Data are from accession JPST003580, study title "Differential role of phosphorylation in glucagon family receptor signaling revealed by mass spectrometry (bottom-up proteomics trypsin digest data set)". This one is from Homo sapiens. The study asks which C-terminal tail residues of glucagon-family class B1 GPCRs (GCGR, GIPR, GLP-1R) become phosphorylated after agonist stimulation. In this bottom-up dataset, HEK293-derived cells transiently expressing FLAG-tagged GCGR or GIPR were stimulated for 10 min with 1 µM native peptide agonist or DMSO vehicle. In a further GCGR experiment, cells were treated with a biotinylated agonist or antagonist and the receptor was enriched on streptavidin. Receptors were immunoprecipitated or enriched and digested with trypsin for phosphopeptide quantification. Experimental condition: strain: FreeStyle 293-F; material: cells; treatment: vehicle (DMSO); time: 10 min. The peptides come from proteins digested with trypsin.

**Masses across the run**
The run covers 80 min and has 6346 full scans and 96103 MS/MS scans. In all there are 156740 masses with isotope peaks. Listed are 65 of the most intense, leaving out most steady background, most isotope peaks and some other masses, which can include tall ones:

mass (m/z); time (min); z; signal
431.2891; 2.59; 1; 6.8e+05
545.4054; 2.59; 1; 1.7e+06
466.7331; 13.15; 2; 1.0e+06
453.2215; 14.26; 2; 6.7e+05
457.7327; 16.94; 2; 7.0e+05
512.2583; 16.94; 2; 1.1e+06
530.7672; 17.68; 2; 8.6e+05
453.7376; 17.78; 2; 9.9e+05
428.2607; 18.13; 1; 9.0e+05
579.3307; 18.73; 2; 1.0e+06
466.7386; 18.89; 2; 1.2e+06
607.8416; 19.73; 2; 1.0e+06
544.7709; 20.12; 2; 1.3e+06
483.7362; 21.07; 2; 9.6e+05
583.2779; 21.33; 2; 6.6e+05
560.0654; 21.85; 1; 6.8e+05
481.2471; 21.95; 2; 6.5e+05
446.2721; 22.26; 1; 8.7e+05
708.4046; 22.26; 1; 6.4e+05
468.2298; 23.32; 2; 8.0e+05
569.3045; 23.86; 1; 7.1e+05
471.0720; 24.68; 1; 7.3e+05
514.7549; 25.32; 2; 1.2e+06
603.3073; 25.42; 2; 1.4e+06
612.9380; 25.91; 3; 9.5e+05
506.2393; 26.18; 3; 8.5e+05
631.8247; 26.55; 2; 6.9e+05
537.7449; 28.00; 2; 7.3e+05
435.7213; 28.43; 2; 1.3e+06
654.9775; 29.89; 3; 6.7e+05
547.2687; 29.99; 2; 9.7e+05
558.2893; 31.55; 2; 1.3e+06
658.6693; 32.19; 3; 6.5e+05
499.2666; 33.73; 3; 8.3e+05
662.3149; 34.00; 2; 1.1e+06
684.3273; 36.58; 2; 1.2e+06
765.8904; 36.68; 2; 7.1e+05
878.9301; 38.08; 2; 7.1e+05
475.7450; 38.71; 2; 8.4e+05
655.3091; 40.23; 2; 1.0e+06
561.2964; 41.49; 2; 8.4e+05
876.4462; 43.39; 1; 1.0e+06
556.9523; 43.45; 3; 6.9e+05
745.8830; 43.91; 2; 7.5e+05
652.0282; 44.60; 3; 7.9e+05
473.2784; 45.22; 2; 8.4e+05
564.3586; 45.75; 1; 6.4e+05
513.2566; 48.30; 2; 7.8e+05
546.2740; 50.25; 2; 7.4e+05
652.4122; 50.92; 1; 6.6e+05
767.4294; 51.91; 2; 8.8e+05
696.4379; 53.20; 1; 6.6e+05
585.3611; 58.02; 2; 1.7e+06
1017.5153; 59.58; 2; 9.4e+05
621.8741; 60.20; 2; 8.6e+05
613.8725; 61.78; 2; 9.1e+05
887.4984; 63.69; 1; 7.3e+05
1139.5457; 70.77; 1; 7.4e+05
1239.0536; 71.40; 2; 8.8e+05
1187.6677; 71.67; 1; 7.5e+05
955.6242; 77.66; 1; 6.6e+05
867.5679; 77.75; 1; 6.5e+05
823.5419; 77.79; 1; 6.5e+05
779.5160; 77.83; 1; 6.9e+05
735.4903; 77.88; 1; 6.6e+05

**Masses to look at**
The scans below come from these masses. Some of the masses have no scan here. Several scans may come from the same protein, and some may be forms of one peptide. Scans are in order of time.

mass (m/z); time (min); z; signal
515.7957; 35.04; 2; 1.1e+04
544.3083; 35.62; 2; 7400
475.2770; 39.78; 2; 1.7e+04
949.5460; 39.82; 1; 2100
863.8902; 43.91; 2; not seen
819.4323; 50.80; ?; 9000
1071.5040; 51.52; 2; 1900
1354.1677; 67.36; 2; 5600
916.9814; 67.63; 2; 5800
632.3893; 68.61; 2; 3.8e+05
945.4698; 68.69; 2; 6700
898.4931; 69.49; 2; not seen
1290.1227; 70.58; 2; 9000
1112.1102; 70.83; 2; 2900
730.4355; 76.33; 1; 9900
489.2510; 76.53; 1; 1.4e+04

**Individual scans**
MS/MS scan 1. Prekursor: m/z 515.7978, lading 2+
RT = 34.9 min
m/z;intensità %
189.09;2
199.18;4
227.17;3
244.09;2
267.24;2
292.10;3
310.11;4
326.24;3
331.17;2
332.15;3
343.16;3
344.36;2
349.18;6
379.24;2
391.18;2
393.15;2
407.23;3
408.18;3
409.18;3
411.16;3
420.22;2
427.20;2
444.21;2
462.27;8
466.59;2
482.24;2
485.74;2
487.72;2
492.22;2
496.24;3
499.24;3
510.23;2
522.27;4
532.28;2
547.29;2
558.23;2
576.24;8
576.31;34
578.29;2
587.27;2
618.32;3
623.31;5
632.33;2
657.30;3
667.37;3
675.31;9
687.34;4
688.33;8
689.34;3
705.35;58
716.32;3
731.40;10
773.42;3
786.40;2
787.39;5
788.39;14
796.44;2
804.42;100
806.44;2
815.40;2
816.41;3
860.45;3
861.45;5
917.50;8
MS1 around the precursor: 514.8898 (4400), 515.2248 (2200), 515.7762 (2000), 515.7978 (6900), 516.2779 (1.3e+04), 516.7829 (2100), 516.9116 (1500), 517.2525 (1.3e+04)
Fragment matches:
- 349.18: y3
- 462.27: y4
- 576.31: y5
- 705.35: y6
- 804.42: y7
- 917.50: y8
- 227.17: b2
- 326.24: b3
- 331.17: y3-H2O
- 332.15: y3-NH3
- 687.34: y6-H2O
- 688.33: y6-NH3
- 786.40: y7-H2O
- 787.39: y7-NH3
- 199.18: a2
- 343.16: int(VEN)
ID: LIVENLSSR
Assignment confidence: very strong
Alternative assignments: none close

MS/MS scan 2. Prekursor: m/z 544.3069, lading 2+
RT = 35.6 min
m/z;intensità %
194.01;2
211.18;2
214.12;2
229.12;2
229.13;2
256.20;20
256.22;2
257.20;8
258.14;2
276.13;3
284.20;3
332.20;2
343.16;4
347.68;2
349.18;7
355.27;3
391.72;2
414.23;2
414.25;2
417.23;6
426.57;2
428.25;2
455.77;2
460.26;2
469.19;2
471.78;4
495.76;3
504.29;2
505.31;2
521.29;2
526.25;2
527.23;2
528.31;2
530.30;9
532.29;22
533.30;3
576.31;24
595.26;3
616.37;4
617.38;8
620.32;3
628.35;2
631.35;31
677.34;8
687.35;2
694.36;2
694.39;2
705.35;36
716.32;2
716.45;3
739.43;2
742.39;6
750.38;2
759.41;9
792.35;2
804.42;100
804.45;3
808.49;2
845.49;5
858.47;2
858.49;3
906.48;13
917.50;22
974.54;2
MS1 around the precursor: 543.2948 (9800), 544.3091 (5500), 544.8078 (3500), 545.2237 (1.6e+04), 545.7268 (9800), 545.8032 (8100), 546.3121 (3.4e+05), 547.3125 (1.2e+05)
Against scan 1, the neutral mass is about 57.02 Da heavier. Recurring here: that scan's y3, y5, y6, y7 and y8. Shifted by that mass: scan 1's b2 to 284.20.
Fragment matches:
- 349.18: y3
- 576.31: y5
- 705.35: y6
- 804.42: y7
- 917.50: y8
- 284.20: b2
- 739.43: b6
- 687.35: y6-H2O
- 256.20: a2
- 355.27: a3
- 229.12: int(VE)
- 343.16: int(VEN)
ID: (cam)-LIVENLSSR
Assignment confidence: moderate
Alternative assignments: none close

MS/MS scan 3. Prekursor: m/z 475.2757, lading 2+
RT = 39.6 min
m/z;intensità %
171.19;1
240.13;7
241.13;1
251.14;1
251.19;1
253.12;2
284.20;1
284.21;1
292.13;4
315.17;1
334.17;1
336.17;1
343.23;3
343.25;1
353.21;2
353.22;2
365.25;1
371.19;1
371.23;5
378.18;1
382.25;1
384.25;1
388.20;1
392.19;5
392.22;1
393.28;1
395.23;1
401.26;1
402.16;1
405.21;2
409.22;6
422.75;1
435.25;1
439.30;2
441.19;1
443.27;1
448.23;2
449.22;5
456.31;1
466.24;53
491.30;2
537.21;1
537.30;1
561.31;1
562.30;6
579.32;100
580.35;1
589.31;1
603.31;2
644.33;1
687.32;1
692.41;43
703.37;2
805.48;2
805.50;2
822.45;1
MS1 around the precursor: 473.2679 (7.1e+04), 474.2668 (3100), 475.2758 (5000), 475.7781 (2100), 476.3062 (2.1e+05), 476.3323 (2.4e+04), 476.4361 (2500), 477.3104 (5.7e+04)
Fragment matches:
- 409.22: y3
- 466.24: y4
- 579.32: y5
- 692.41: y6
- 805.48: y7
- 371.23: b4
- 392.19: y3-NH3
- 449.22: y4-NH3
- 562.30: y5-NH3
- 240.13: b3-H2O
- 343.23: a4
- 284.20: int(IIG)
- 292.13: int(GYA)
- 334.17: int(IGY)
- 405.21: int(IGYA)
ID: GSLIIGYAR
Assignment confidence: very strong
Alternative assignments: none close

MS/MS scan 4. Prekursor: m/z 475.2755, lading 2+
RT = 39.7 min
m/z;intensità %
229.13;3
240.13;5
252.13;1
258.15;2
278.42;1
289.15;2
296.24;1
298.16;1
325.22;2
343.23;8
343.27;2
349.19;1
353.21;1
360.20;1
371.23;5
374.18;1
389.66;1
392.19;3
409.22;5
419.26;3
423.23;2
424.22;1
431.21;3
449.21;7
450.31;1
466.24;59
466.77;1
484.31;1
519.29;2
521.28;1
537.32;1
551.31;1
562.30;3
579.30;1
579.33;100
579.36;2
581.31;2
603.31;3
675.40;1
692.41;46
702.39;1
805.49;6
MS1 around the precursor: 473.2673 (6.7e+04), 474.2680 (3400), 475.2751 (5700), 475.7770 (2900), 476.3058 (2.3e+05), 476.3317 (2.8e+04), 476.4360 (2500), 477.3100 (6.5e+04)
The same precursor as scan 3 and at about the same time. The peaks in common include that scan's b4, y3, y4, y5, y6 and y7.
Fragment matches:
- 409.22: y3
- 466.24: y4
- 579.33: y5
- 692.41: y6
- 805.49: y7
- 258.15: b3
- 371.23: b4
- 484.31: b5
- 229.13: y2-NH3
- 392.19: y3-NH3
- 449.21: y4-NH3
- 562.30: y5-NH3
- 240.13: b3-H2O
- 343.23: a4
- 466.77: parent-NH3++
ID: GSLIIGYAR
Assignment confidence: very strong
Alternative assignments: none close

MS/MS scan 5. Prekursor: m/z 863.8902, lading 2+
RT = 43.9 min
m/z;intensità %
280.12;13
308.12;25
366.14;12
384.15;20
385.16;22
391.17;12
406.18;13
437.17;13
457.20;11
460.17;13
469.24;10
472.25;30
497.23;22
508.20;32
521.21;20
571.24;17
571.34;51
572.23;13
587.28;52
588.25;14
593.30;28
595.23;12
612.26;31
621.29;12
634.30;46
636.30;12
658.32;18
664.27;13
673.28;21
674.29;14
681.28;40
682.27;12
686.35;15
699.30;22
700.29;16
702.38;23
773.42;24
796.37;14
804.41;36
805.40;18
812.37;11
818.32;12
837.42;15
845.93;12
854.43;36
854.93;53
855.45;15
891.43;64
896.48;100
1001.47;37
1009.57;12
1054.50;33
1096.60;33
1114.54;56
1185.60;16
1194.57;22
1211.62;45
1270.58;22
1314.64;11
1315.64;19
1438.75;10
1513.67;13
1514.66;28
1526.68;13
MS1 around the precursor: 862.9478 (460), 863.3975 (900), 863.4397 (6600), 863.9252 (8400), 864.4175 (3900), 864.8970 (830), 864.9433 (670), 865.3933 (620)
Fragment matches:
- 406.18: y3
- 521.21: y4
- 634.30: y5
- 804.41: y7
- 891.43: y8
- 1054.50: y9
- 1270.58: y11
- 1513.67: y13
- 457.20: b4
- 572.23: b5
- 673.28: b6
- 818.32: b7-H2O
ID: (cam)-GVNEDTYSGILDC(cam)AR
Assignment confidence: moderate
Alternative assignments: none close

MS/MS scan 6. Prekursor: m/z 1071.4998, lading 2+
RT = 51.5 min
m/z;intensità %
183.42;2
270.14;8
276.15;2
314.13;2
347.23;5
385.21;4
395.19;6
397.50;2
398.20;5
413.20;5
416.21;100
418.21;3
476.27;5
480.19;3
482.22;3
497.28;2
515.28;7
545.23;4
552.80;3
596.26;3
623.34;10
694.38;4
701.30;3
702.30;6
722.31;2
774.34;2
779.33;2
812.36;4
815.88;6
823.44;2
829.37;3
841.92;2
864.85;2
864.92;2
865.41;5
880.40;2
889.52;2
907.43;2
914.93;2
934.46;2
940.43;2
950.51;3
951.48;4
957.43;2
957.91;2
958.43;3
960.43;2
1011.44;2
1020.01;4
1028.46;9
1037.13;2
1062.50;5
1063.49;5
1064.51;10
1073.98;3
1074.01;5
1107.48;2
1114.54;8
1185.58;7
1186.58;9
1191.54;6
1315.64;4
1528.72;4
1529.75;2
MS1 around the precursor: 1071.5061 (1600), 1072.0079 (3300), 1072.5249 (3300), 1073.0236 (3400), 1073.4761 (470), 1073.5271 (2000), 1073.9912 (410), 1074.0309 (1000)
Fragment matches:
- 347.23: y3
- 476.27: y4
- 623.34: y5
- 694.38: y6
- 951.48: y8
- 1114.54: y9
- 1185.58: y10
- 1528.72: y13
- 865.41: y15++
- 914.93: y16++
- 314.13: b3
- 413.20: b4
- 701.30: b7
- 829.37: b8
- 957.43: b9
- 1028.46: b10
- 1191.54: b11
- 934.46: y8-NH3
- 395.19: b4-H2O
- 482.22: b5-H2O
- 596.26: b6-H2O
- 1011.44: b10-NH3
- 1062.50: parent-H2O++
- 1186.58: y10 isotope
ID: (pyro)-QTTVSNSQQAYQEAFEISK
Assignment confidence: very strong
Alternative assignments: none close

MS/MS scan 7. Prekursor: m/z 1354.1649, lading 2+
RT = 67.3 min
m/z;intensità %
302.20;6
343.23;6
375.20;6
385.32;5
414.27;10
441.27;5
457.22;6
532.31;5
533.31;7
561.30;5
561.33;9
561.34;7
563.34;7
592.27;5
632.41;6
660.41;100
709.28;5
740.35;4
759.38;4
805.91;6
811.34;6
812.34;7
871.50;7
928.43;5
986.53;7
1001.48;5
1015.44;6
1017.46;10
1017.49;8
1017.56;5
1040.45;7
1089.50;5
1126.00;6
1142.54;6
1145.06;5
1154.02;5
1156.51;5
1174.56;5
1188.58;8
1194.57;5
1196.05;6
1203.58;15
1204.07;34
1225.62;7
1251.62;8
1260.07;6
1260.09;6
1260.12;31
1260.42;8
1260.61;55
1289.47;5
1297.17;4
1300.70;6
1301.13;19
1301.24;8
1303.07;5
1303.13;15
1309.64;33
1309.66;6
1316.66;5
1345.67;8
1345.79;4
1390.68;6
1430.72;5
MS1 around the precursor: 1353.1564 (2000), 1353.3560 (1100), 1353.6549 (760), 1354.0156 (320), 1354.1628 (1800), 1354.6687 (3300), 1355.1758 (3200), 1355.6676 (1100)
Fragment matches:
- 302.20: y3
- 759.38: y7
- 1017.46: y9
- 414.27: b4
- 561.34: b5
- 660.41: b6
- 871.50: b8
- 986.53: b9
- 1203.58: b11
- 1316.66: b12
- 1430.72: b13
- 1089.50: b19++
- 1154.02: b20++
- 1260.12: b22++
- 1309.64: b23++
- 1260.61: y11-NH3
- 1194.57: b21-H2O++
- 1251.62: b22-NH3++
- 1301.13: b23-NH3++
- 632.41: a6
- 1345.67: parent-NH3++
- 375.20: int(LNF)
- 441.27: int(EVLV)
- 457.22: int(DEVL)
ID: KITAFVPNDGC(cam)LNFIEENDEVLVA
Assignment confidence: very strong
Alternative assignments: none close

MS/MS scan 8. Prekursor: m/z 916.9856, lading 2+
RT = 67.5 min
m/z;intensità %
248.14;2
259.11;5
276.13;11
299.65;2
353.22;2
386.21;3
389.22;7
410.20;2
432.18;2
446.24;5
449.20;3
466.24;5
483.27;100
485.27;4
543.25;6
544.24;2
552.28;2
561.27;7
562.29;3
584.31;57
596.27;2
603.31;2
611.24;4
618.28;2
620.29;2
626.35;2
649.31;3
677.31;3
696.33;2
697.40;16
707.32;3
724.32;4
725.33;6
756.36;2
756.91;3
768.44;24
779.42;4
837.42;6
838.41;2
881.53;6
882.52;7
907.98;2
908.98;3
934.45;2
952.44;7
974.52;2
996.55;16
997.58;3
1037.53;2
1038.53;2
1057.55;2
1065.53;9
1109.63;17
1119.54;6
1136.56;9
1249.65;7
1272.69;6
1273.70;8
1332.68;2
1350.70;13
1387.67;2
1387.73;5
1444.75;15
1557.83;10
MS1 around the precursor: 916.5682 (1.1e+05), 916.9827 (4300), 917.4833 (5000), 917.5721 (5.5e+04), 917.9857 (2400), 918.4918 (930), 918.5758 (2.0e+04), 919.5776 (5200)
Fragment matches:
- 386.21: y3
- 483.27: y4
- 584.31: y5
- 697.40: y6
- 768.44: y7
- 881.53: y8
- 996.55: y9
- 1109.63: y10
- 1272.69: y11
- 1387.73: y12
- 1444.75: y13
- 1557.83: y14
- 779.42: y14++
- 276.13: b2
- 389.22: b3
- 446.24: b4
- 561.27: b5
- 724.32: b6
- 837.42: b7
- 952.44: b8
- 1065.53: b9
- 1136.56: b10
- 1249.65: b11
- 1350.70: b12
- 466.24: y4-NH3
- 259.11: b2-NH3
- 543.25: b5-H2O
- 544.24: b5-NH3
- 934.45: b8-H2O
- 1119.54: b10-NH3
- 1332.68: b12-H2O
- 248.14: a2
- 696.33: a6
- 1037.53: a9
- 907.98: parent-H2O++
- 410.20: int(TPPN)
- 449.20: int(IGDY)
- 1038.53: a9 isotope
ID: FQIGDYLDIAITPPNR
Assignment confidence: very strong
Alternative assignments: none close

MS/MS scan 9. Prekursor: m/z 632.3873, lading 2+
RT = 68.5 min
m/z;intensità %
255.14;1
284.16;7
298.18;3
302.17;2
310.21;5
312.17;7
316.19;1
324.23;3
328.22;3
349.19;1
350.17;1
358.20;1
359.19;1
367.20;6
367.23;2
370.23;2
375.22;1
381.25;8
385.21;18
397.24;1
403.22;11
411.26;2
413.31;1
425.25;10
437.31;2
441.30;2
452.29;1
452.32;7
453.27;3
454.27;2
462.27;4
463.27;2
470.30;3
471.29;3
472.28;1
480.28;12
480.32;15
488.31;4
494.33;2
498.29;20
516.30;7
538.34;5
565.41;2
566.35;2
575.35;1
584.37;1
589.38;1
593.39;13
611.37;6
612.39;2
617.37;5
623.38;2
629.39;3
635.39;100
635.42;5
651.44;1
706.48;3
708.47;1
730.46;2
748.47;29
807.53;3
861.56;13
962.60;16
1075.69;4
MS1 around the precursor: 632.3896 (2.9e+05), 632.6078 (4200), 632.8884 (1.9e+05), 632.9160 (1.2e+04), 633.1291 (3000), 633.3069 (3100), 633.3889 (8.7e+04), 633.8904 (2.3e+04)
Fragment matches:
- 516.30: y5
- 629.39: y6
- 635.39: b7
- 748.47: b8
- 617.37: b7-H2O
- 730.46: b8-H2O
- 623.38: parent-H2O++
ID: GIPAPAKLGGARR
Assignment confidence: weak
Alternative assignments: none close

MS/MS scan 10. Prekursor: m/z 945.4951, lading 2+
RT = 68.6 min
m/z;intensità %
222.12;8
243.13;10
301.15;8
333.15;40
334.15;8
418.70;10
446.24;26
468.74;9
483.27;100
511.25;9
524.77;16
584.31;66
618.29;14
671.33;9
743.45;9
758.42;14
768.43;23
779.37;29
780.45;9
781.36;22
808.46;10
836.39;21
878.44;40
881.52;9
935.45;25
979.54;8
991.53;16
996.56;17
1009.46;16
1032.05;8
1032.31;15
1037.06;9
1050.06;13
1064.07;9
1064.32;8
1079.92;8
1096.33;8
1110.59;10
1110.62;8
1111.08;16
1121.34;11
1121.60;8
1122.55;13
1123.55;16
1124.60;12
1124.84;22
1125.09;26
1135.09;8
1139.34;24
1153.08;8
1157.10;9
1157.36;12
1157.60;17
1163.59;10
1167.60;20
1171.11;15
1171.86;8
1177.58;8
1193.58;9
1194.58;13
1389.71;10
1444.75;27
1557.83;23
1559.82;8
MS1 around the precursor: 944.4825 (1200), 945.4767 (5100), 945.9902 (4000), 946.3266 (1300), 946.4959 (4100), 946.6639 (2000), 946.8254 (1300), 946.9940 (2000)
Relative to scan 8, the neutral mass is about 57.02 Da heavier. Recurring here: scan 8's y4, y5, y7, y8, y9, y13 and y14. Moved by the same mass: scan 8's b2 to 333.15, b3 to 446.24, b5 to 618.29, b6 to 781.36, b8 to 1009.46.
Fragment matches:
- 483.27: y4
- 584.31: y5
- 768.43: y7
- 881.52: y8
- 996.56: y9
- 1444.75: y13
- 1557.83: y14
- 333.15: b2
- 446.24: b3
- 618.29: b5
- 781.36: b6
- 1009.46: b8
- 1122.55: b9
- 1193.58: b10
- 1389.71: b12-H2O
- 1123.55: b9 isotope
- 1194.58: b10 isotope
ID: (cam)-FQIGDYLDIAITPPNR
Assignment confidence: moderate
Alternative assignments: none close

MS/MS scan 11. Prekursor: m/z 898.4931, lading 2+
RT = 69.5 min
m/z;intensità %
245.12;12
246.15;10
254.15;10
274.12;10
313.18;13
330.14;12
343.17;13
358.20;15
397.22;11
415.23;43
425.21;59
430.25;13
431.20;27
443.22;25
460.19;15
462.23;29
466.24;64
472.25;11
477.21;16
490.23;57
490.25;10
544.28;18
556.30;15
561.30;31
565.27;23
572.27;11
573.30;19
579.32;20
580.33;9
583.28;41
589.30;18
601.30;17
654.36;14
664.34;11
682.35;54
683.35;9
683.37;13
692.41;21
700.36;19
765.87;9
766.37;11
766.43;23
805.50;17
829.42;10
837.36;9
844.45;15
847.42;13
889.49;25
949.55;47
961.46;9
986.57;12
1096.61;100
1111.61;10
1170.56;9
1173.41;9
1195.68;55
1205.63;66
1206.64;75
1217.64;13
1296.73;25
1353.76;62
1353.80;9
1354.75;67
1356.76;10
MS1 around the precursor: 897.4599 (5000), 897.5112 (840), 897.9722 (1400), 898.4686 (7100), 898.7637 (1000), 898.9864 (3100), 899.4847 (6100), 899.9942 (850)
Against scan 3, the neutral mass is about 846.43 Da heavier. Shared peaks include that scan's y4, y5, y6 and y7.
Fragment matches:
- 246.15: y2
- 466.24: y4
- 579.32: y5
- 692.41: y6
- 805.50: y7
- 949.55: y9
- 1096.61: y10
- 1195.68: y11
- 1296.73: y12
- 1353.76: y13
- 330.14: b5
- 443.22: b6
- 601.30: b8
- 700.36: b9
- 847.42: b10
- 1217.64: b14
- 425.21: b6-H2O
- 583.28: b8-H2O
- 682.35: b9-H2O
- 829.42: b10-H2O
- 415.23: a6
- 573.30: a8
- 889.49: parent-H2O++
- 1354.75: y13 isotope
ID: GSGAGIGTVFGSLIIGYAR
Assignment confidence: very strong
Alternative assignments: none close

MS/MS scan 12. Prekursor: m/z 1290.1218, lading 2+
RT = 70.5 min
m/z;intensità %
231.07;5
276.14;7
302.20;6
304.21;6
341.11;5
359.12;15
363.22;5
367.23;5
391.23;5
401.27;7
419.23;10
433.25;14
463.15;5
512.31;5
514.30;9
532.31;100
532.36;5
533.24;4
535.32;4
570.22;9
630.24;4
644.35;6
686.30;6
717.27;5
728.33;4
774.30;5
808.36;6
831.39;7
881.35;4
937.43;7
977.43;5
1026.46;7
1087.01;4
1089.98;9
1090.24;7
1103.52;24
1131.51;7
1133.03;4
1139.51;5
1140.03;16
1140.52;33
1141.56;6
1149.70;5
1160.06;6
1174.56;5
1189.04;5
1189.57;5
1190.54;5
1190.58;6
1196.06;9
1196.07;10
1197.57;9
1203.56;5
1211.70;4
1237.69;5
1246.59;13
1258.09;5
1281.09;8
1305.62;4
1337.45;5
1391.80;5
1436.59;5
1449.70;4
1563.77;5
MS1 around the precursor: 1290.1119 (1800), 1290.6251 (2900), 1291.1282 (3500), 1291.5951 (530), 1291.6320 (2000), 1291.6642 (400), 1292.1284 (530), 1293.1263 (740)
Against scan 7, this peptide measures about 128.09 Da lighter. Recurring here: that scan's y3. Shifted by that mass: scan 7's b5 to 433.25 (b4 here), b6 to 532.31 (b5 here).
Fragment matches:
- 302.20: y3
- 401.27: y4
- 433.25: b4
- 532.31: b5
- 1449.70: b13
- 512.31: y5-H2O
- 514.30: b5-H2O
- 1281.09: parent-H2O++
- 341.11: int(END-H2O)
- 359.12: int(END)
- 419.23: int(TAFV)
ID: ITAFVPNDGC(cam)LNFIEENDEVLVA
Assignment confidence: weak
Alternative assignments: none close

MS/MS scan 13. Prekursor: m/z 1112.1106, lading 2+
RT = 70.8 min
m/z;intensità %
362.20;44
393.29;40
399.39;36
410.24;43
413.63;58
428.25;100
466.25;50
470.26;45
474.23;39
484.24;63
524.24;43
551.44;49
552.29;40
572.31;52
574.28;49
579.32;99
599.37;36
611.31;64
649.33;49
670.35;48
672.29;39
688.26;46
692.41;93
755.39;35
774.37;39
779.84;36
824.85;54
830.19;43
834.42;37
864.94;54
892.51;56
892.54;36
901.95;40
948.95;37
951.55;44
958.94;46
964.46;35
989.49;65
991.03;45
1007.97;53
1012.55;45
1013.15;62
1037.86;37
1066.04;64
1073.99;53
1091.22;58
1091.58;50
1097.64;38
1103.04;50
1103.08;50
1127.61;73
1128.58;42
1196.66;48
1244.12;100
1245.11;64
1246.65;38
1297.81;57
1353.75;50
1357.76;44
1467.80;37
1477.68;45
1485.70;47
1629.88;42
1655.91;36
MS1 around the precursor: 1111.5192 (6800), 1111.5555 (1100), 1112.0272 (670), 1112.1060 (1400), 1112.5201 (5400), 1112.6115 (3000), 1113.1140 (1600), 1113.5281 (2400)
Compared with scan 11, the neutral mass is about 427.23 Da heavier. Recurring here: scan 11's y5, y6 and y13. Shifted by that mass: scan 11's b9 to 1127.61 (b14 here).
Fragment matches:
- 579.32: y5
- 692.41: y6
- 892.51: y8
- 1353.75: y13
- 428.25: b5
- 572.31: b7
- 1127.61: b14
- 410.24: b5-H2O
- 611.31: b8-H2O
ID: TVGVAGSGAGIGTVFGSLIIGYAR
Assignment confidence: moderate
Alternative assignments: none close

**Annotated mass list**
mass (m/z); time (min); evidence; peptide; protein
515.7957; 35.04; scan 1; LIVENLSSR; SRSF5 (or a close relative)
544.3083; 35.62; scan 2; (cam)-LIVENLSSR (uncertain); SRSF5 (or a close relative), if the peptide is right
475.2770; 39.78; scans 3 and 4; GSLIIGYAR; ATP5MC1 (or a close relative)
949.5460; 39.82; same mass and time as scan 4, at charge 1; GSLIIGYAR; ATP5MC1 (or a close relative)
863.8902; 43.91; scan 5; (cam)-GVNEDTYSGILDC(cam)AR (uncertain); SLC25A22, if the peptide is right
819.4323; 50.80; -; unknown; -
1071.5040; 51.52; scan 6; (pyro)-QTTVSNSQQAYQEAFEISK; YWHAB
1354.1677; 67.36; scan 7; KITAFVPNDGC(cam)LNFIEENDEVLVA; RPS23
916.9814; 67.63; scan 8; FQIGDYLDIAITPPNR; SAP18
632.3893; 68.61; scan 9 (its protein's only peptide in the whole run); GIPAPAKLGGARR (uncertain); SORCS3, if the peptide is right (rests on one peptide)
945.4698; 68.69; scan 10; (cam)-FQIGDYLDIAITPPNR (uncertain); SAP18, if the peptide is right
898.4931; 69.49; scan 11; GSGAGIGTVFGSLIIGYAR; ATP5MC1 (or a close relative)
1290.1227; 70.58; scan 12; ITAFVPNDGC(cam)LNFIEENDEVLVA (uncertain); RPS23, if the peptide is right
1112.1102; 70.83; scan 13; TVGVAGSGAGIGTVFGSLIIGYAR (uncertain); ATP5MC1 (or a close relative), if the peptide is right
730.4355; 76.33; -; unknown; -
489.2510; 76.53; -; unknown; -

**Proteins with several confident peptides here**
- Scans 3, 4 and 11: 2 peptides of ATP synthase F(0) complex subunit C1, mitochondrial (ATP5MC1, P05496). These scans cover residues 81-99 of its 136 residues. Each could also come from a close relative. Scan 13 may belong here too.